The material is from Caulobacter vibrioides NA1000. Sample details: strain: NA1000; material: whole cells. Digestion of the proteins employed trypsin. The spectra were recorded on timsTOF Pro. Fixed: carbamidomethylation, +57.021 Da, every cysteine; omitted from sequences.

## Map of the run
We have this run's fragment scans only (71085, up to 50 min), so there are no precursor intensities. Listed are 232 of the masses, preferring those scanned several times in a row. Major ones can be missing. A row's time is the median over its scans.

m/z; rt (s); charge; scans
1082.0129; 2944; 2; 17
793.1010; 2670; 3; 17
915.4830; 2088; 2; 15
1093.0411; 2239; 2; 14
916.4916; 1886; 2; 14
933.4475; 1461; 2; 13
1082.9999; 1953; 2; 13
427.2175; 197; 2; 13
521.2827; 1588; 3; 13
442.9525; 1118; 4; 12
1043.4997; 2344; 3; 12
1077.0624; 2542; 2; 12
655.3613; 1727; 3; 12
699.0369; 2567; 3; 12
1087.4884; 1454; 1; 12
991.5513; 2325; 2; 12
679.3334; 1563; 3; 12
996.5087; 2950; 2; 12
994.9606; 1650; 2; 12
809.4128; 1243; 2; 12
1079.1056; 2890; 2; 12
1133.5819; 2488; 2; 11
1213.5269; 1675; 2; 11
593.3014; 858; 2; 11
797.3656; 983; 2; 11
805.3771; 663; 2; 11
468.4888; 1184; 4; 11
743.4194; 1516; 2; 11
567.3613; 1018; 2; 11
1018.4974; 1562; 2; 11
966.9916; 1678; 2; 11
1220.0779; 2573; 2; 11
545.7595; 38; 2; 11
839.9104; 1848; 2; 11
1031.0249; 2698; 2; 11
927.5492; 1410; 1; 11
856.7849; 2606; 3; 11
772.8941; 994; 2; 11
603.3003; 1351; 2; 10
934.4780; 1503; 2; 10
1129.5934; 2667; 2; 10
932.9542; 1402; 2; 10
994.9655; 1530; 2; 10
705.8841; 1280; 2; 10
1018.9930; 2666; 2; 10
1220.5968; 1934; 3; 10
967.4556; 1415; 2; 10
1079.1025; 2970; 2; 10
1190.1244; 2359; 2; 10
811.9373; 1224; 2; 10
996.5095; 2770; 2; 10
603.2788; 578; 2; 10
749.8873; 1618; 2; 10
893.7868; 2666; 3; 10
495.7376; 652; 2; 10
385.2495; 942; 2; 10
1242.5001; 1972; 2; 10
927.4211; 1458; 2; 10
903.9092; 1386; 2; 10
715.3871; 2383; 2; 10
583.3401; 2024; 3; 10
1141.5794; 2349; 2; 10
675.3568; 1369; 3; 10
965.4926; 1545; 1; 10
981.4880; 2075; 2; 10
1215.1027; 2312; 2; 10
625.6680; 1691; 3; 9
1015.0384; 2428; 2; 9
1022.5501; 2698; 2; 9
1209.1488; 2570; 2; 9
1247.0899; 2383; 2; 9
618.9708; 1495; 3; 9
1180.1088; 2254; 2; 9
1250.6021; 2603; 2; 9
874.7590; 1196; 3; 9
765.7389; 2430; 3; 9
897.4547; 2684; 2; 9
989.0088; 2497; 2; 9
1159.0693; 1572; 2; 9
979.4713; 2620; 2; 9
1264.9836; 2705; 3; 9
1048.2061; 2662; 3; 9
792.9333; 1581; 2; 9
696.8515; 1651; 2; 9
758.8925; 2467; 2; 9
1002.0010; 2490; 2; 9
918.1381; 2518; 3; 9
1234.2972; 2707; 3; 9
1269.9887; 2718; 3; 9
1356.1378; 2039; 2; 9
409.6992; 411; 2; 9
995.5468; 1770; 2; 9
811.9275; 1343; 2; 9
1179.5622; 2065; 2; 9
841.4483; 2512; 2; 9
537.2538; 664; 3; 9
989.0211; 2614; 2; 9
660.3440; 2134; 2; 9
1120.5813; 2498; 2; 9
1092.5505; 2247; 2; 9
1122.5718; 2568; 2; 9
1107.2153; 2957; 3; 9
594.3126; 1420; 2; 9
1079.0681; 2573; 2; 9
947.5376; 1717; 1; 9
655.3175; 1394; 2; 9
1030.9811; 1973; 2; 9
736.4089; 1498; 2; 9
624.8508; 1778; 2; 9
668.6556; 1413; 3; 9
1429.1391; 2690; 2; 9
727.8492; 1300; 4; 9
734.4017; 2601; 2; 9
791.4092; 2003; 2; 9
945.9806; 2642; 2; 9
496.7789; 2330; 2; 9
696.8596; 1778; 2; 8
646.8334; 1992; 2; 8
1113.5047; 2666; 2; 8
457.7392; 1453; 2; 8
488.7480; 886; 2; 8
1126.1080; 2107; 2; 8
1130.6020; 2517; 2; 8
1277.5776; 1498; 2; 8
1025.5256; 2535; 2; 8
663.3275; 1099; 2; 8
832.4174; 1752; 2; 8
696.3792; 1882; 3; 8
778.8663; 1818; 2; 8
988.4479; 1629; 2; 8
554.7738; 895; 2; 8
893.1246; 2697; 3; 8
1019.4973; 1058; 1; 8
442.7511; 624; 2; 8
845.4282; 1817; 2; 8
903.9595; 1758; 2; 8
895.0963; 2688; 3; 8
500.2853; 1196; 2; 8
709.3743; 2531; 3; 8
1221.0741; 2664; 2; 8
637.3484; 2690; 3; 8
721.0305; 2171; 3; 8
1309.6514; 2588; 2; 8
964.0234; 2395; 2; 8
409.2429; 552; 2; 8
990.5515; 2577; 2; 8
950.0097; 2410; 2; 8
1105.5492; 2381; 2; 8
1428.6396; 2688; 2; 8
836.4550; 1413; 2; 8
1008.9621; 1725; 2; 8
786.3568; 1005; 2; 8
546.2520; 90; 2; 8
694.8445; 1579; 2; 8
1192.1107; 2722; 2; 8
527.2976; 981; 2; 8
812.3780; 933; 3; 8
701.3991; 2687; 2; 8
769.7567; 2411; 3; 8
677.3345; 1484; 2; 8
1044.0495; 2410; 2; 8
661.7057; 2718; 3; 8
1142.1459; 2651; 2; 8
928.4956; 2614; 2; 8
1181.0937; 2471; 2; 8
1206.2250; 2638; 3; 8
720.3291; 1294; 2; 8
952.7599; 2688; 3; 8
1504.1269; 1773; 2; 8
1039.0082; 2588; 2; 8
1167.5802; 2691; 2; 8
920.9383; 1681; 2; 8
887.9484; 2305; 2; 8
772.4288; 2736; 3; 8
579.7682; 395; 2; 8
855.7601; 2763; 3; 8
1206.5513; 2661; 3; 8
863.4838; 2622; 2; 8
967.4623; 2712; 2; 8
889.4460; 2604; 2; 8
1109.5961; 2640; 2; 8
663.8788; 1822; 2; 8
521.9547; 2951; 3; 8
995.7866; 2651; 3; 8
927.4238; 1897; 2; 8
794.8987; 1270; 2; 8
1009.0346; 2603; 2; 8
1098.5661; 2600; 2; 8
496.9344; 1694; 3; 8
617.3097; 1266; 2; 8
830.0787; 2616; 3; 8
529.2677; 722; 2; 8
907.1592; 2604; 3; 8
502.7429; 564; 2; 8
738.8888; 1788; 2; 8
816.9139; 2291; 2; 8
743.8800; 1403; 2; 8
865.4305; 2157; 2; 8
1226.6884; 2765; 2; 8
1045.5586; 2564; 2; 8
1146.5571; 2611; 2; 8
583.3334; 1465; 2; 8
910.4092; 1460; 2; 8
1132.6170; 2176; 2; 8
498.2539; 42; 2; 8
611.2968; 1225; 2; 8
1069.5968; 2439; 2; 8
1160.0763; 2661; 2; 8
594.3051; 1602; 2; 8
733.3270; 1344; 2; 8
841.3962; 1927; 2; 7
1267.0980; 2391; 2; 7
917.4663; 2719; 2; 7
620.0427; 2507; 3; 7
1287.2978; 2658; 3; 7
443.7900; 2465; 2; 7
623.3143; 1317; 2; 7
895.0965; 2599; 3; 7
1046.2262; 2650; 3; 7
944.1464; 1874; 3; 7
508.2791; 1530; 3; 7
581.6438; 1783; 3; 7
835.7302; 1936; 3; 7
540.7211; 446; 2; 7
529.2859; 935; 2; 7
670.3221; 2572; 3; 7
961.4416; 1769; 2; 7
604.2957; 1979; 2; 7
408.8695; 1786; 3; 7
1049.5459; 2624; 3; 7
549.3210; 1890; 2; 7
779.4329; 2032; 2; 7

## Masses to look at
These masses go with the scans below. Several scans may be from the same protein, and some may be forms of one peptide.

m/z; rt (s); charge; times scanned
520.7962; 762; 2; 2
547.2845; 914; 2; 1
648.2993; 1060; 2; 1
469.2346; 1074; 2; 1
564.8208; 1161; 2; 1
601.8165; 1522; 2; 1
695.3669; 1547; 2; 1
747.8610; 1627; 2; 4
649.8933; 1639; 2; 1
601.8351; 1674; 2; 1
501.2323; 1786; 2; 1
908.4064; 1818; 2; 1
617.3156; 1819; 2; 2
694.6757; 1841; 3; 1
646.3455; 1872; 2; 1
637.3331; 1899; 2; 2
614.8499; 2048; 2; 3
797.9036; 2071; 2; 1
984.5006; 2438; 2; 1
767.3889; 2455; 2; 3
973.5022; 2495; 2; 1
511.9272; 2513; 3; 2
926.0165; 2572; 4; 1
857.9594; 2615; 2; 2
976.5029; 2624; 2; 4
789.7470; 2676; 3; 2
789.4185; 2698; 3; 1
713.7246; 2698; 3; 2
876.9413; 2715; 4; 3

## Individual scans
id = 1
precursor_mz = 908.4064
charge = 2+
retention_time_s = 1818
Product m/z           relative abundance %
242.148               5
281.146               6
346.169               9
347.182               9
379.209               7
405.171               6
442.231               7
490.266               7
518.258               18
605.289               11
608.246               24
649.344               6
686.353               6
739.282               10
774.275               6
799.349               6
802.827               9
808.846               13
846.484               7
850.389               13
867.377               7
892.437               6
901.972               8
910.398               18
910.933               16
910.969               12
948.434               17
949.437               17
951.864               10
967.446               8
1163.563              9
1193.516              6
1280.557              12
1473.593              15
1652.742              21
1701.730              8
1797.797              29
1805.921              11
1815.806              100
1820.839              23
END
Peptide matches:
#1 ISYATSN[Deamidated]EVLEDACSR, probable
From: Aminotransferase (CCNA_01603, A0A0H3C8I0)
Ions assigned: b5-H2O+ 518.26; b6-H2O+ 605.29; y5+ 608.25; y14-H2O++ 799.35; y7+ 850.39; b8+ 867.38; b9-H2O+ 948.43; y8+ 949.44; y10+ 1193.52; y11+ 1280.56; precursor+ 1815.81

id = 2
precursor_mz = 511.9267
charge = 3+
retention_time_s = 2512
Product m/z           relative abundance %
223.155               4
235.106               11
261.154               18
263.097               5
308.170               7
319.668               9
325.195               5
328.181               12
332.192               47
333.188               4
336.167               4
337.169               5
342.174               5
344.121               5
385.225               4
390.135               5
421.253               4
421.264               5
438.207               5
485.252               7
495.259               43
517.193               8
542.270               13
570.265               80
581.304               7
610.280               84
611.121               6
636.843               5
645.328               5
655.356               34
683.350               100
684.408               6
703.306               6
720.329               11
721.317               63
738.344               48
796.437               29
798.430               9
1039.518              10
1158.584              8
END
Peptide matches:
#1 DFLHGLIQDYAGGK, secure
From: N-acyl-L-amino acid amidohydrolase (CCNA_03347, A0A0H3CEN1)
Ions assigned: a2+ 235.11; y3+ 261.15; internal LHG 308.17; y4+ 332.19; b6++ 342.17; internal LHGL 421.25; y5+ 495.26; a5+ 542.27; b5+ 570.27; y6+ 610.28; a6+ 655.36; b6+ 683.35; y7-H2O+ 720.33; y7-NH3+ 721.32; y7+ 738.34; b7+ 796.44; b9+ 1039.52; y11+ 1158.58

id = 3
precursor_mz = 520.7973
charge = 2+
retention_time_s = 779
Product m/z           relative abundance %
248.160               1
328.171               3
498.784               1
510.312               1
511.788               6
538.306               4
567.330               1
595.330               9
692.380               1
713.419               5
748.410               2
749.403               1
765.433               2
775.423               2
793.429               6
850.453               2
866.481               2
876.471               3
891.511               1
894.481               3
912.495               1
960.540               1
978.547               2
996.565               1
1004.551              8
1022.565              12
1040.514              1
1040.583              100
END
Peptide matches:
#1 NGRPIGPTTK, secure
From: Glucans biosynthesis glucosyltransferase H (opgH, B8GX72)
Ions assigned: y2+ 248.16; b3+ 328.17; a5+ 510.31; precursor-H2O++ 511.79; b5+ 538.31; b6+ 595.33; b7+ 692.38; y7+ 713.42; a8+ 765.43; b8-H2O+ 775.42; b8+ 793.43; a9+ 866.48; b9-H2O+ 876.47; b9+ 894.48; precursor+ 1040.58

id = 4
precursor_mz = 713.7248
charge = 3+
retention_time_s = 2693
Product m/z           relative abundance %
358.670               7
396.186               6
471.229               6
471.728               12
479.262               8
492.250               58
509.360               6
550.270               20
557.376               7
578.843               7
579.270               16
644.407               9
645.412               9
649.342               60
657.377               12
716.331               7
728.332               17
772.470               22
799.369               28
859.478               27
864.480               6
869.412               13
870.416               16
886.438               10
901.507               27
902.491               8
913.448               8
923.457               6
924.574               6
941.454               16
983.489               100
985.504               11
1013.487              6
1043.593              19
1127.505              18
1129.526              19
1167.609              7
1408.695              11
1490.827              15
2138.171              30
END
Peptide matches:
#1 GNIQHVPLIALPGLHWMSR, secure
From: Glucans biosynthesis glucosyltransferase H (opgH, B8GX72)
Ions assigned: y5++ 358.67; b4-NH3+ 396.19; y8++ 492.25; b5+ 550.27; b11++ 578.84; y4+ 579.27; b6+ 649.34; y5+ 716.33; b8+ 859.48; y7-NH3+ 869.41; y7+ 886.44; y8+ 983.49; b10+ 1043.59; y10+ 1167.61; y13+ 1490.83
Apparently also in the isolation window: MRPDVEAAAADIEQSVGLLR/3 at m/z 714.37, with y5+ 557.38; y6+ 644.41; y7+ 772.47; b8+ 870.42; y8+ 901.51; b9+ 941.45

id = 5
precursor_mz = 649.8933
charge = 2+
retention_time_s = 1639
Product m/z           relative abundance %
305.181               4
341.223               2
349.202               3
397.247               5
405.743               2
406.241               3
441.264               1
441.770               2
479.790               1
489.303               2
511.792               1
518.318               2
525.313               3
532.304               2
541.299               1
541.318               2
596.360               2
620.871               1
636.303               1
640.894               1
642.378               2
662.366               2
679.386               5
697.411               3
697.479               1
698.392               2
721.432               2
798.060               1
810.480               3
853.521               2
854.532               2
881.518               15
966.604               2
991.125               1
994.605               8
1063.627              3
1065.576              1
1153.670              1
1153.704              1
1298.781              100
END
Peptide matches:
#1 RIAPSATIAISAK, secure
From: Aminotransferase (CCNA_01603, A0A0H3C8I0)
Ions assigned: y3+ 305.18; b3+ 341.22; b7++ 349.20; b8++ 405.74; b9++ 441.26; y5+ 489.30; b5+ 525.31; internal PSATIA 541.30; b11++ 541.32; b6+ 596.36; precursor-H2O++ 640.89; b7-H2O+ 679.39; b8+ 810.48; a9+ 853.52; a9+ isotope 854.53; b9+ 881.52; a10+ 966.60; b10+ 994.61; b11-H2O+ 1063.63; precursor+ 1298.78

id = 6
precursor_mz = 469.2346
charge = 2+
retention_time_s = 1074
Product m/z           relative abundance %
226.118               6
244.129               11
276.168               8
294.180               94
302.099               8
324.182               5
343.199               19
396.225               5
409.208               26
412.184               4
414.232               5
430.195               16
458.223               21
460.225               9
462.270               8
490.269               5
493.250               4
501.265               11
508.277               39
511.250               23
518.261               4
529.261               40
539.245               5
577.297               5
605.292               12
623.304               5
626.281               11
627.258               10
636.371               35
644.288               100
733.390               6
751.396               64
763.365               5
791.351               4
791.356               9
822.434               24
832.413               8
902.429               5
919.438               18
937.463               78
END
Peptide matches:
#1 DADKVDFK, secure
From: Glucans biosynthesis glucosyltransferase H (opgH, B8GX72)
Ions assigned: internal DK 244.13; y2-H2O+ 276.17; y2+ 294.18; b3+ 302.10; internal DKV 343.20; y3+ 409.21; b4-H2O+ 412.18; internal ADKV 414.23; b4+ 430.20; internal DKVD 458.22; precursor-H2O++ 460.23; y4-H2O+ 490.27; a5+ 501.27; y4+ 508.28; b5-H2O+ 511.25; b5+ 529.26; b6-H2O+ 626.28; b6-NH3+ 627.26; y5+ 636.37; b6+ 644.29; y6-H2O+ 733.39; y6+ 751.40; a7+ 763.37; b7+ 791.36; y7+ 822.43; precursor+ 937.46

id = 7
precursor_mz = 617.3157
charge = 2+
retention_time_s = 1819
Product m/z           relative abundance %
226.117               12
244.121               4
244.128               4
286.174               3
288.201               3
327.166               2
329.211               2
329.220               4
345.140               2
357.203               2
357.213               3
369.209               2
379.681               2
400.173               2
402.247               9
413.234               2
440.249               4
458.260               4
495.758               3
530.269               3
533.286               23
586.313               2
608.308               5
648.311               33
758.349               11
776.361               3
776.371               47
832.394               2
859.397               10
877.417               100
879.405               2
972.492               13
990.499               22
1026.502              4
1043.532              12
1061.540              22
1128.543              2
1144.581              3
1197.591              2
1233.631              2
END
Peptide matches:
#1 ATALTQDMNLR, secure
From: Glucans biosynthesis glucosyltransferase H (opgH, B8GX72)
Ions assigned: b3-H2O+ 226.12; b3+ 244.13; internal TAL 286.17; y2+ 288.20; a4+ 329.22; internal TQD 345.14; b4+ 357.21; y6-H2O++ 379.68; y3+ 402.25; b5-H2O+ 440.25; b5+ 458.26; y8++ 495.76; y4+ 533.29; b6+ 586.31; precursor-H2O++ 608.31; y5+ 648.31; y6+ 776.37; b8+ 832.39; y7+ 877.42; y8-H2O+ 972.49; y8+ 990.50; y9-H2O+ 1043.53; y9+ 1061.54; y10-H2O+ 1144.58; precursor+ 1233.63

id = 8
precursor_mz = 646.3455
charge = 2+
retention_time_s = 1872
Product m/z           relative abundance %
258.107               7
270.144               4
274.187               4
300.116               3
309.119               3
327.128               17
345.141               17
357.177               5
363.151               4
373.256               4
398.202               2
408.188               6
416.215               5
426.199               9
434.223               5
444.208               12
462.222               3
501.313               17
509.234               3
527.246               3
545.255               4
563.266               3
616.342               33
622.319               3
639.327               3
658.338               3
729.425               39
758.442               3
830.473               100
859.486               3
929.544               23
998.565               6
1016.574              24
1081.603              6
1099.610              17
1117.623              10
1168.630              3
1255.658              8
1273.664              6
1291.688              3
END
Peptide matches:
#1 SSTSVTLDQVVR, secure
From: Glucans biosynthesis glucosyltransferase H (opgH, B8GX72)
Ions assigned: b3-H2O+ 258.11; y2+ 274.19; b4-H2O+ 345.14; internal LDQ 357.18; b4+ 363.15; y3+ 373.26; a5+ 434.22; b5-H2O+ 444.21; b5+ 462.22; y4+ 501.31; b6-H2O+ 545.26; b6+ 563.27; y5+ 616.34; b7-H2O+ 658.34; y6+ 729.43; y7+ 830.47; y8+ 929.54; y9-H2O+ 998.57; y9+ 1016.57; y10-H2O+ 1099.61; y10+ 1117.62; precursor+ 1291.69

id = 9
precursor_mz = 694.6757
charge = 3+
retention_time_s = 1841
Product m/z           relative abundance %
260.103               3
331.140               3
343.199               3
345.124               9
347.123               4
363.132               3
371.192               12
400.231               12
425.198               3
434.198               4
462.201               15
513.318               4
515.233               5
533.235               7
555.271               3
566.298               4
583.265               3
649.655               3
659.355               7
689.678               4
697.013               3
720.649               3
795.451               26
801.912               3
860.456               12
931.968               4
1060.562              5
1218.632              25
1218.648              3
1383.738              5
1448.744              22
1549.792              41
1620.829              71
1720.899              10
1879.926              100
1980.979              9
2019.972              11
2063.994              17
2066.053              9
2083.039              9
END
Peptide matches:
#1 TTCVATMVSAGHAPNALPQR, secure
From: N-acyl-L-amino acid amidohydrolase (CCNA_03347, A0A0H3CEN1)
Ions assigned: b3-H2O+ 345.12; b3+ 363.13; y3+ 400.23; b4+ 462.20; y4+ 513.32; b5-H2O+ 515.23; b5+ 533.24; y11++ 566.30; y13++ 659.36; y7+ 795.45; y16-H2O++ 801.91; y17++ 860.46; y18-NH3++ 931.97; y10+ 1060.56; y12+ 1218.63; y14+ 1448.74; y15+ 1549.79; y16+ 1620.83; y18+ 1879.93; y19+ 1980.98

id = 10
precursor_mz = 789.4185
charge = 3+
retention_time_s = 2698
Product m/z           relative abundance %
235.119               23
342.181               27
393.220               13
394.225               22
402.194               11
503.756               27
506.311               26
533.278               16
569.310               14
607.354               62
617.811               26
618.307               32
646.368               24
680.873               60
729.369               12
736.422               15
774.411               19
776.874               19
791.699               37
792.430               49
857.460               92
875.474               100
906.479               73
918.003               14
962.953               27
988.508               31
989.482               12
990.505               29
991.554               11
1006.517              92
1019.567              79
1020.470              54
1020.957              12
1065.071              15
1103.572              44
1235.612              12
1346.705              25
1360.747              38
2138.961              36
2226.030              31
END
Peptide matches:
#1 HPGAGLIQTMPMIINGQTIFAR, secure
From: Glucans biosynthesis glucosyltransferase H (opgH, B8GX72)
Ions assigned: b2+ 235.12; y3+ 393.22; b5-H2O+ 402.19; b10++ 503.76; y4+ 506.31; b6+ 533.28; internal PMIIN 569.31; y5+ 607.35; b12++ 617.81; b12++ isotope 618.31; b7+ 646.37; y12++ 680.87; b8+ 774.41; y7+ 792.43; b9-H2O+ 857.46; b9+ 875.47; y8+ 906.48; b10-H2O+ 988.51; b10-NH3+ 989.48; b10+ 1006.52; y9+ 1019.57; b11+ 1103.57; y12+ 1360.75

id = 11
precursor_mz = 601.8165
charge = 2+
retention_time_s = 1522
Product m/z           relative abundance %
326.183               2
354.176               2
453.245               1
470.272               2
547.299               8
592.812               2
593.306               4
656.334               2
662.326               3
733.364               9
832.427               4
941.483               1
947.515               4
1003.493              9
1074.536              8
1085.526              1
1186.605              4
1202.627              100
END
Peptide matches:
#1 KAGNVADWVSR, secure
From: Glucans biosynthesis glucosyltransferase H (opgH, B8GX72)
Ions assigned: b4-NH3+ 354.18; b5-NH3+ 453.25; b5+ 470.27; y4+ 547.30; precursor-H2O++ 592.81; precursor-NH3++ 593.31; b7+ 656.33; y5+ 662.33; y6+ 733.36; y7+ 832.43; b9+ 941.48; y9+ 1003.49; y10+ 1074.54; precursor+ 1202.63

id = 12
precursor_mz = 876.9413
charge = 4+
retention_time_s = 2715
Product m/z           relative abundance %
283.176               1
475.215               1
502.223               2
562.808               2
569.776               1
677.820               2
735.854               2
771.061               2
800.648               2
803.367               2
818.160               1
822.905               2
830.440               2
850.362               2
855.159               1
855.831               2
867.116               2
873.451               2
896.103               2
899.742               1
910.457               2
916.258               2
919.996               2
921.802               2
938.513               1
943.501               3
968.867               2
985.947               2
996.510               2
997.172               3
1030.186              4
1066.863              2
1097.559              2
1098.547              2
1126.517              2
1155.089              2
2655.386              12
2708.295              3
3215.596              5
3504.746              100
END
Peptide matches:
#1 AFAETCGLPHLPGPKPFGGEVMSHDALESALLR, uncertain
From: Glucans biosynthesis glucosyltransferase H (opgH, B8GX72), if the peptide is right
Ions assigned: b5-H2O+ 502.22; y10++ 562.81; b8+ 850.36; y21-NH3++ 1097.56; y25+ 2655.39; y30+ 3215.60; precursor+ 3504.75

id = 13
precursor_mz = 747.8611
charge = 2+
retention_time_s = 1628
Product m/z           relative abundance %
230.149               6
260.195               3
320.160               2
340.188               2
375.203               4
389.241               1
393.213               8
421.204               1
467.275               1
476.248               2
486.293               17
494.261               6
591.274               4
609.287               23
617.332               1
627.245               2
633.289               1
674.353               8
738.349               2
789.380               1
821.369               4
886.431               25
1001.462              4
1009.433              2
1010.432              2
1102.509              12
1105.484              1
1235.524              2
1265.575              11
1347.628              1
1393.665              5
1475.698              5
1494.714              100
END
Peptide matches:
#1 TKYTDPDGMPELK, secure
From: Aminotransferase (CCNA_01603, A0A0H3C8I0)
Ions assigned: b2+ 230.15; y2+ 260.20; internal PEL 340.19; b3-H2O+ 375.20; y3+ 389.24; b3+ 393.21; b4-H2O+ 476.25; y4+ 486.29; b4+ 494.26; b5-H2O+ 591.27; b5+ 609.29; y5+ 617.33; internal PDGMPE 627.25; y11++ 633.29; y6+ 674.35; y7+ 789.38; b7+ 821.37; y8+ 886.43; y9+ 1001.46; b9+ 1009.43; b9+ isotope 1010.43; y10+ 1102.51; b11+ 1235.52; y11+ 1265.58; y12+ 1393.67; precursor+ 1494.71

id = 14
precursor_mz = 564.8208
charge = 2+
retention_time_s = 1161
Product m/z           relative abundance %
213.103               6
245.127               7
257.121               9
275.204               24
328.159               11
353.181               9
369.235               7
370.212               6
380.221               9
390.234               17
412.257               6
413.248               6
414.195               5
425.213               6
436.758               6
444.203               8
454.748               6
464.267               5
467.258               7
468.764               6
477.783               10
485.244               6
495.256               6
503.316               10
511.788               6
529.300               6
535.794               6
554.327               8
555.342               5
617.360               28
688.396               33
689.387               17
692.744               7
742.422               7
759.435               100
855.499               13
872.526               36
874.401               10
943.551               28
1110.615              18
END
Peptide matches:
#1 NAAIKAIQDGK, probable
From: a variant or close relative of Aminotransferase (CCNA_01603, A0A0H3C8I0)
Ions assigned: b3+ 257.12; b4-NH3+ 353.18; b4+ 370.21; y7++ 380.22; internal IQDG 414.20; y8++ 436.76; b9-NH3++ 454.75; y7-NH3+ 742.42; y7+ 759.44; y8-NH3+ 855.50; y8+ 872.53; y9+ 943.55

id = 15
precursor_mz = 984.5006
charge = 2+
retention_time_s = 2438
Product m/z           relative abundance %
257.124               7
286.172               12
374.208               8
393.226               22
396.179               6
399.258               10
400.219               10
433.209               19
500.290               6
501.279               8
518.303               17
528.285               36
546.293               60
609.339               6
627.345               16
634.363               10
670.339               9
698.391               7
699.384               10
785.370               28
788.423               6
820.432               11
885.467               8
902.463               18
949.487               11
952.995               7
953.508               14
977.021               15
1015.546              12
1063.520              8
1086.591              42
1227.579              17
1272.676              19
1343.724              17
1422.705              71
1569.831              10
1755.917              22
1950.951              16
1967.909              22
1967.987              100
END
Peptide matches:
#1 TAILM[Oxidation]PVYNEDAAAVFAR, probable
From: Glucans biosynthesis glucosyltransferase H (opgH, B8GX72)
Ions assigned: b3+ 286.17; internal ILM[Oxidation] 374.21; y3+ 393.23; b4+ 399.26; a5+ 518.30; b5-H2O+ 528.29; b5+ 546.29; y6+ 634.36; y14++ 785.37; y8+ 820.43; y9+ 949.49; y10+ 1063.52; y13+ 1422.71; precursor+ 1967.99

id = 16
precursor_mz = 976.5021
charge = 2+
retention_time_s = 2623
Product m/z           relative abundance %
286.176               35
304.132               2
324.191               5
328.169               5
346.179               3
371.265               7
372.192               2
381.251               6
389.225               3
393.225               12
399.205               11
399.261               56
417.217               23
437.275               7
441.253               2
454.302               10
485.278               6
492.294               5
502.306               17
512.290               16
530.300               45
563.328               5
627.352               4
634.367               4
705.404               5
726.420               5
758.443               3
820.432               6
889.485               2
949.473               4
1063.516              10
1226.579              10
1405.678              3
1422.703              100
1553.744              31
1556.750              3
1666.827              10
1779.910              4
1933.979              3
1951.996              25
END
Relative to scan 15, the neutral mass is about 16.00 Da lighter. Shared peaks include that scan's b3+, b4+, y3+, y6+, y8+, y9+, y10+ and y13+. Shifted by that mass: scan 15's b5+ to 530.30.
Peptide matches:
#1 TAILMPVYNEDAAAVFAR, secure
From: Glucans biosynthesis glucosyltransferase H (opgH, B8GX72)
Ions assigned: b3+ 286.18; internal MPV 328.17; a4+ 371.27; b4-H2O+ 381.25; y3+ 393.23; b4+ 399.26; internal LMPV 441.25; y4+ 492.29; a5+ 502.31; b5-H2O+ 512.29; b5+ 530.30; y5+ 563.33; b6+ 627.35; y6+ 634.37; y7+ 705.40; b7+ 726.42; y8+ 820.43; b8+ 889.49; y9+ 949.47; y10+ 1063.52; y11+ 1226.58; y13-NH3+ 1405.68; y13+ 1422.70; y14+ 1553.74; y15+ 1666.83; y16+ 1779.91; precursor+ 1952.00

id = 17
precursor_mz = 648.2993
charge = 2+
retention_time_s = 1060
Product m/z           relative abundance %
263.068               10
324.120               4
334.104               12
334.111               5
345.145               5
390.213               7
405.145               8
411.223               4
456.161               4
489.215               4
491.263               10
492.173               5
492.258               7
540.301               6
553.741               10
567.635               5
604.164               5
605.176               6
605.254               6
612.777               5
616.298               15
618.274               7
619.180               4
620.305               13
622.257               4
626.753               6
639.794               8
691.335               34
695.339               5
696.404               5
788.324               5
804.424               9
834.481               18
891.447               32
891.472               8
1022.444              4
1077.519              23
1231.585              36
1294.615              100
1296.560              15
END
Peptide matches:
#1 AM[Oxidation]DASIAETGSAR, secure
From: Glucans biosynthesis glucosyltransferase H (opgH, B8GX72)
Ions assigned: b3+ 334.10; y4+ 390.21; b4+ 405.15; y5+ 491.26; b5+ 492.17; b6+ 605.25; y12++ 612.78; precursor-CH4SO++ 616.30; y6+ 620.31; precursor-NH3++ 639.79; y7+ 691.34; y8+ 804.42; y9+ 891.45; y11+ 1077.52

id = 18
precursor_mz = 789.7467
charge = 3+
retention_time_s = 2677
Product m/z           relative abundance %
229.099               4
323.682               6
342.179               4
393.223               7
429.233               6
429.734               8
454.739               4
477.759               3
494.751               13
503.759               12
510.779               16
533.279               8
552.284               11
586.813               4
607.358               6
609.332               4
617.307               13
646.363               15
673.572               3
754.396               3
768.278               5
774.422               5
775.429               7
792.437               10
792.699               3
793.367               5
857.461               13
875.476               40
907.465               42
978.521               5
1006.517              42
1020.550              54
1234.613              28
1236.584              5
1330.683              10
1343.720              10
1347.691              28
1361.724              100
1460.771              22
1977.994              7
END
Compared with scan 10, this peptide measures about 0.98 Da heavier. Recurring here: that scan's b7+, b8+, b9+, b10+, b10++, y3+, y5+ and y7+. Moved by the same mass: that scan's y8+ to 907.47, y9+ to 1020.55, y12+ to 1361.72.
Peptide matches:
#1 HPGAGLIQTMPMIIN[Deamidated]GQTIFAR, secure
From: Glucans biosynthesis glucosyltransferase H (opgH, B8GX72)
Ions assigned: internal MP 229.10; b7++ 323.68; y3+ 393.22; b9-H2O++ 429.23; b9-NH3++ 429.73; b10-H2O++ 494.75; b10++ 503.76; y9++ 510.78; b6+ 533.28; b11++ 552.28; y5+ 607.36; b7+ 646.36; b8+ 774.42; y7+ 792.44; b9-H2O+ 857.46; b9+ 875.48; y8+ 907.47; a10+ 978.52; b10+ 1006.52; y9+ 1020.55; b12+ 1234.61; b13-NH3+ 1330.68; y12-H2O+ 1343.72; b13+ 1347.69; y12+ 1361.72; b14+ 1460.77

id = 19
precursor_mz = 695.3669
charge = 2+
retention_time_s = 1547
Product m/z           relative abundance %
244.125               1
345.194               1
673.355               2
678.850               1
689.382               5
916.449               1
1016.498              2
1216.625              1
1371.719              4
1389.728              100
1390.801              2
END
Peptide matches:
#1 ATALTQDMNLRR, uncertain
From: Glucans biosynthesis glucosyltransferase H (opgH, B8GX72), if the peptide is right
Ions assigned: b3+ 244.13; y5+ 689.38; y8-NH3+ 1016.50; precursor+ 1389.73

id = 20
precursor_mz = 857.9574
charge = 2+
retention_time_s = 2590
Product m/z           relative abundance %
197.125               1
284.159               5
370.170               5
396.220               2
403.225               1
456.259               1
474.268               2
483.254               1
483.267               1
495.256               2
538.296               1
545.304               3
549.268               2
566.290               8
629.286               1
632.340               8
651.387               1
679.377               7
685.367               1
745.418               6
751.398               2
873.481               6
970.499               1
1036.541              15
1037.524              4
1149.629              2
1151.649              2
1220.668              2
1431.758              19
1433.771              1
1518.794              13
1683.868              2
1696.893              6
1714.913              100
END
Peptide matches:
#1 PVSPNAIYQLSAALDR, secure
From: N-acyl-L-amino acid amidohydrolase (CCNA_03347, A0A0H3CEN1)
Ions assigned: b2+ 197.13; b3+ 284.16; internal SPNA 370.17; y3+ 403.23; y4-H2O+ 456.26; y4+ 474.27; b5+ 495.26; a6+ 538.30; y5+ 545.30; b6-NH3+ 549.27; b6+ 566.29; y6+ 632.34; a7+ 651.39; b7+ 679.38; y7+ 745.42; y14-NH3++ 751.40; y8+ 873.48; b9+ 970.50; y9+ 1036.54; y10+ 1149.63; y11+ 1220.67; y13+ 1431.76; y14+ 1518.79; precursor+ 1714.91

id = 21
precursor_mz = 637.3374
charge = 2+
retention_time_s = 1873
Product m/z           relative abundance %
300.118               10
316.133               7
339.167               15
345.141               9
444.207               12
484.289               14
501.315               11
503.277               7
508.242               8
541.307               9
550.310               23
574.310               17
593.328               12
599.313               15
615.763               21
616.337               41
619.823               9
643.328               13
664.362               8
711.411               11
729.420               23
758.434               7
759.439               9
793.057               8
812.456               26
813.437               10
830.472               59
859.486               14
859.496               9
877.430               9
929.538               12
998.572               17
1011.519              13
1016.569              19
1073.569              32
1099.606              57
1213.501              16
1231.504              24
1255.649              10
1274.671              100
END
Relative to scan 8, this peptide measures about 18.02 Da lighter. The peaks in common include that scan's y4+, y5+, y6+, y7+, y8+ and y9+. Shifted by that mass: that scan's b4+ to 345.14, b5+ to 444.21, y10+ to 1099.61.
Peptide matches:
#1 SST[Dehydrated]SVTLDQVVR, favoured
#2 SSTS[Dehydrated]VTLDQVVR, outside chance
Too few site-determining ions to place the modification firmly.
From: Glucans biosynthesis glucosyltransferase H (opgH, B8GX72)
Ions assigned (best match): b4+ 345.14; b5+ 444.21; y4-NH3+ 484.29; y4+ 501.32; y10-H2O++ 541.31; y10++ 550.31; y5-NH3+ 599.31; y5+ 616.34; y6-H2O+ 711.41; y6+ 729.42; y7-H2O+ 812.46; y7-NH3+ 813.44; y7+ 830.47; y8+ 929.54; y9-H2O+ 998.57; y9+ 1016.57; y10+ 1099.61

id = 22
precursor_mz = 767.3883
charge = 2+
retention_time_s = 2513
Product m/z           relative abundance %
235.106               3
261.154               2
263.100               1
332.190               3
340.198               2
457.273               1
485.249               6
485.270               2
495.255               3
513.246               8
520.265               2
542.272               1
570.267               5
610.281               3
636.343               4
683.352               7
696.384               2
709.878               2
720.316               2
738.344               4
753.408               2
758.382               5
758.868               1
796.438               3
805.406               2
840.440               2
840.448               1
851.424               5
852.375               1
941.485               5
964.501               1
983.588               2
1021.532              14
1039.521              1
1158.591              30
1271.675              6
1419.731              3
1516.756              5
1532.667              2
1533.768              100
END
The same neutral mass as scan 2, in a different charge state and at about the same time. The peaks in common include that scan's b7+, b9+, y3+, y4+, y5+, y6+, y7+ and y11+.
Peptide matches:
#1 DFLHGLIQDYAGGK, secure
From: N-acyl-L-amino acid amidohydrolase (CCNA_03347, A0A0H3CEN1)
Ions assigned: a2+ 235.11; y3+ 261.15; b2+ 263.10; y4+ 332.19; a4+ 485.25; y5+ 495.26; b4+ 513.25; b9++ 520.27; a5+ 542.27; b5+ 570.27; y6+ 610.28; y12++ 636.34; b6+ 683.35; y13++ 709.88; y7+ 738.34; precursor-H2O++ 758.38; precursor-NH3++ 758.87; b7+ 796.44; y8+ 851.42; y9+ 964.50; y10+ 1021.53; b9+ 1039.52; y11+ 1158.59; y12+ 1271.68; precursor+ 1533.77

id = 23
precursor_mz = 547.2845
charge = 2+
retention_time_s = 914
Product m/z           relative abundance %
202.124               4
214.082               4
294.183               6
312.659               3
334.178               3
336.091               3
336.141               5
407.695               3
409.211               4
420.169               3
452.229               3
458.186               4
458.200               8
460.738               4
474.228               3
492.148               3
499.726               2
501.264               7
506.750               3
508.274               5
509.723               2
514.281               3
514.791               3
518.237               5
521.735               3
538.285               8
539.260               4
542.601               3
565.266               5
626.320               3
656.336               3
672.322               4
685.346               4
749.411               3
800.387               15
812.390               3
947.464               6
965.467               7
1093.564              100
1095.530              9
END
Compared with scan 6, the neutral mass is about 156.10 Da heavier. Shared peaks include scan 6's y2+, y3+ and y4+. Moved by the same mass: scan 6's b3+ to 458.20 (b4+ here), b6+ to 800.39 (b7+ here), b7+ to 947.46 (b8+ here).
Peptide matches:
#1 RDADKVDFK, secure
From: Glucans biosynthesis glucosyltransferase H (opgH, B8GX72)
Ions assigned: y2+ 294.18; b6-H2O++ 334.18; y3+ 409.21; b4+ 458.20; b8++ 474.23; y4+ 508.27; precursor-H2O++ 538.29; b7+ 800.39; b8+ 947.46; precursor+ 1093.56

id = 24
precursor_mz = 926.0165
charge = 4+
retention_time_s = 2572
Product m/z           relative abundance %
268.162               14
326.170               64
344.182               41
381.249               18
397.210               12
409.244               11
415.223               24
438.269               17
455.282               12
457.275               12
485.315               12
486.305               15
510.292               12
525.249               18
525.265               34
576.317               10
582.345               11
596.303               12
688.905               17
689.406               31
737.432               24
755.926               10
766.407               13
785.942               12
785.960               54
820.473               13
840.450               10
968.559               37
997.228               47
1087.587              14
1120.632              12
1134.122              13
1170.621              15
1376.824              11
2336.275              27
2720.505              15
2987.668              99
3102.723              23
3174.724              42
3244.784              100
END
Peptide matches:
#1 LTELAADPAVAVTLAHSSKPASPPPPLTPAIMAPIQK, probable
From: N-acyl-L-amino acid amidohydrolase (CCNA_03347, A0A0H3CEN1)
Ions assigned: b3-H2O+ 326.17; b3+ 344.18; internal PPLT 409.24; internal TELA 415.22; b4+ 457.28; y4+ 485.32; b5-H2O+ 510.29; y13++ 688.91; y14++ 737.43; y15++ 785.96; y16-H2O++ 820.47; b26+++ 840.45; y9+ 968.56; y13+ 1376.82; y23+ 2336.28; y27+ 2720.51; y30+ 2987.67; y31+ 3102.72; y33+ 3244.78

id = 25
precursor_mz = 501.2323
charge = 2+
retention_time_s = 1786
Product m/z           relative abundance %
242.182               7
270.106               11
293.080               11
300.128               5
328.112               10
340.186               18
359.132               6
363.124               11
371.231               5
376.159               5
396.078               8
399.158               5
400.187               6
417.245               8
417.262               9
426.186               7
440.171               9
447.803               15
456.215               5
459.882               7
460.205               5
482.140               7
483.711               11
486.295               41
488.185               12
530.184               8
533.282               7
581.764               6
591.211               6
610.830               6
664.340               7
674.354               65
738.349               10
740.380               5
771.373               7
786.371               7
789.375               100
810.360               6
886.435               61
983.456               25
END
Compared with scan 13, this peptide measures about 493.26 Da lighter. The peaks in common include scan 13's y4+, y6+, y7+ and y8+. Shifted by that mass: scan 13's b7+ to 328.11 (b3+ here).
Peptide matches:
#1 DPDGMPELK, secure
From: Aminotransferase (CCNA_01603, A0A0H3C8I0)
Ions assigned: internal PDG 270.11; b3+ 328.11; internal PEL 340.19; y3-H2O+ 371.23; y4+ 486.30; y6+ 674.35; y7-H2O+ 771.37; y7+ 789.38; y8+ 886.44

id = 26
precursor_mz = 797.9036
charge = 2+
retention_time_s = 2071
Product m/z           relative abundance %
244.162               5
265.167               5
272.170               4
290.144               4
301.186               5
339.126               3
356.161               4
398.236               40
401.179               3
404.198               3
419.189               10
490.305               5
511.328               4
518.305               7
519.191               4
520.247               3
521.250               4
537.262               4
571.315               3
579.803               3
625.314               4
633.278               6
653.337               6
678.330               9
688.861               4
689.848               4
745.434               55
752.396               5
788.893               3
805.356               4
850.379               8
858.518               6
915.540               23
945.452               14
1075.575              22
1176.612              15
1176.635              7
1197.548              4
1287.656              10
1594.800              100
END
Peptide matches:
#1 AFAETCGLPHLPGPK, secure
From: Glucans biosynthesis glucosyltransferase H (opgH, B8GX72)
Ions assigned: y2+ 244.16; b3+ 290.14; y3+ 301.19; y4+ 398.24; b4-H2O+ 401.18; b4+ 419.19; y5+ 511.33; b5+ 520.25; y11-H2O++ 579.80; y12++ 653.34; y13++ 688.86; y7+ 745.43; precursor-H2O++ 788.89; b8+ 850.38; y8+ 858.52; y9+ 915.54; y10+ 1075.58; y11+ 1176.61; b11+ 1197.55; y12-H2O+ 1287.66; precursor+ 1594.80

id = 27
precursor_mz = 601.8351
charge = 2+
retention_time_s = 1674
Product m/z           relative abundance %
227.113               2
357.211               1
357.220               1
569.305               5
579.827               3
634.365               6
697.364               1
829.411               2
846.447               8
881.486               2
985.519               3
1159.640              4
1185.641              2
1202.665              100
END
Peptide matches:
#1 TVRPDQLAFR, probable
From: N-acyl-L-amino acid amidohydrolase (CCNA_03347, A0A0H3CEN1)
Ions assigned: b5+ 569.31; y5+ 634.37; b6+ 697.36; y7+ 846.45; b8+ 881.49; y8-NH3+ 985.52; precursor+ 1202.67

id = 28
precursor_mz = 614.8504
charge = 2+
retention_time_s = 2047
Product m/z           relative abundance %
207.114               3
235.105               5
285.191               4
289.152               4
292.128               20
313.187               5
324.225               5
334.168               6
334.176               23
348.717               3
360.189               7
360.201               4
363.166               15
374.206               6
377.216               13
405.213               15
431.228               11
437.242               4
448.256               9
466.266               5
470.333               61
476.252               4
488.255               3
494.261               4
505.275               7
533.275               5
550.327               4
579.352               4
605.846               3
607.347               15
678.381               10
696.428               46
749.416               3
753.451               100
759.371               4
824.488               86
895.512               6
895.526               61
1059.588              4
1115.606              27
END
Peptide matches:
#1 IGYAAGPEPLIK, secure
From: Aminotransferase (CCNA_01603, A0A0H3C8I0)
Ions assigned: internal GYA 292.13; internal PLI 324.23; b3+ 334.18; y6++ 348.72; internal GYAA 363.17; a4+ 377.22; b4+ 405.21; internal PEPL 437.24; a5+ 448.26; y4+ 470.33; b5+ 476.25; a6+ 505.28; b6+ 533.28; internal PEPLI 550.33; precursor-H2O++ 605.85; y6+ 696.43; y7+ 753.45; b8+ 759.37; y8+ 824.49; y9+ 895.53; y11+ 1115.61

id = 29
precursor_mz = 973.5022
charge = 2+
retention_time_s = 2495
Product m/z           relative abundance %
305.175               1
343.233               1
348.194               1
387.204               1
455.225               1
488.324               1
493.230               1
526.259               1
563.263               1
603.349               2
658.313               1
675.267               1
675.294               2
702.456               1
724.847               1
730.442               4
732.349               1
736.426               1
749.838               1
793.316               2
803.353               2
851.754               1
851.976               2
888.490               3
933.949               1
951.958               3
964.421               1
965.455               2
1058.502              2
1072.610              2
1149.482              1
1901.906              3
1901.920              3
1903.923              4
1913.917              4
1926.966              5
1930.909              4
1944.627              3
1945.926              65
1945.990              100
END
Peptide matches:
#1 GTSDDKAQAAIWVDSLIR, probable
From: N-acyl-L-amino acid amidohydrolase (CCNA_03347, A0A0H3CEN1)
Ions assigned: y4+ 488.32; y5+ 603.35; b7+ 675.29; b8+ 803.35; y7+ 888.49; b11+ 1058.50; y9+ 1072.61; precursor+ 1945.99

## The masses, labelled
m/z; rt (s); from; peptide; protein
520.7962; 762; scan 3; NGRPIGPTTK; opgH
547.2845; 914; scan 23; RDADKVDFK; opgH
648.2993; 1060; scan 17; AM[Oxidation]DASIAETGSAR; opgH
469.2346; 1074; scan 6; DADKVDFK; opgH
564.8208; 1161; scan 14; NAAIKAIQDGK; a variant or close relative of Aminotransferase (A0A0H3C8I0)
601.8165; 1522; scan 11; KAGNVADWVSR; opgH
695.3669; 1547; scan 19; ATALTQDMNLRR (uncertain); opgH, if the peptide is right
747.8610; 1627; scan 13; TKYTDPDGMPELK; Aminotransferase (A0A0H3C8I0)
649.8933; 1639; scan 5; RIAPSATIAISAK; Aminotransferase (A0A0H3C8I0)
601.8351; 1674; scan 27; TVRPDQLAFR; N-acyl-L-amino acid amidohydrolase (A0A0H3CEN1)
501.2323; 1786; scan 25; DPDGMPELK; Aminotransferase (A0A0H3C8I0)
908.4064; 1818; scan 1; ISYATSN[Deamidated]EVLEDACSR; Aminotransferase (A0A0H3C8I0)
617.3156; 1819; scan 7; ATALTQDMNLR; opgH
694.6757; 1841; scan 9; TTCVATMVSAGHAPNALPQR; N-acyl-L-amino acid amidohydrolase (A0A0H3CEN1)
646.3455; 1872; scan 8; SSTSVTLDQVVR; opgH
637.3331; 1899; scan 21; SST[Dehydrated]SVTLDQVVR (site uncertain); opgH
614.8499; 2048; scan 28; IGYAAGPEPLIK; Aminotransferase (A0A0H3C8I0)
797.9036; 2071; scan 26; AFAETCGLPHLPGPK; opgH
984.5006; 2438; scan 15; TAILM[Oxidation]PVYNEDAAAVFAR; opgH
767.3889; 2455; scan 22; DFLHGLIQDYAGGK; N-acyl-L-amino acid amidohydrolase (A0A0H3CEN1)
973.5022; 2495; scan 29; GTSDDKAQAAIWVDSLIR; N-acyl-L-amino acid amidohydrolase (A0A0H3CEN1)
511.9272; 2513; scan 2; DFLHGLIQDYAGGK; N-acyl-L-amino acid amidohydrolase (A0A0H3CEN1)
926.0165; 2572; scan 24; LTELAADPAVAVTLAHSSKPASPPPPLTPAIMAPIQK; N-acyl-L-amino acid amidohydrolase (A0A0H3CEN1)
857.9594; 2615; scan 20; PVSPNAIYQLSAALDR; N-acyl-L-amino acid amidohydrolase (A0A0H3CEN1)
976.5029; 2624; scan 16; TAILMPVYNEDAAAVFAR; opgH
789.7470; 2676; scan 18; HPGAGLIQTMPMIIN[Deamidated]GQTIFAR; opgH
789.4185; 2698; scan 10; HPGAGLIQTMPMIINGQTIFAR; opgH
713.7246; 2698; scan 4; GNIQHVPLIALPGLHWMSR; opgH
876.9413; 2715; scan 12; AFAETCGLPHLPGPKPFGGEVMSHDALESALLR (uncertain); opgH, if the peptide is right

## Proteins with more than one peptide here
- Scans 1, 5, 13, 14, 25 and 28: 6 peptides of Aminotransferase (CCNA_01603, A0A0H3C8I0) or of its close relatives.
- Scans 2, 9, 20, 22, 24, 27 and 29: 6 peptides of N-acyl-L-amino acid amidohydrolase (CCNA_03347, A0A0H3CEN1). These scans cover residues 29-38, 139-156, 244-259, 320-339, 361-397 and 461-474 of its 474 residues.
- Scans 3, 4, 6, 7, 8, 10, 11, 15, 16, 17, 18, 21, 23 and 26: 11 peptides of Glucans biosynthesis glucosyltransferase H (opgH, B8GX72). These scans cover residues 12-23, 52-62, 145-162, 165-177, 223-233, 265-286, 324-338, 392-410, 549-557 and 649-658 of its 663 residues. Scans 12 and 19 may belong here too.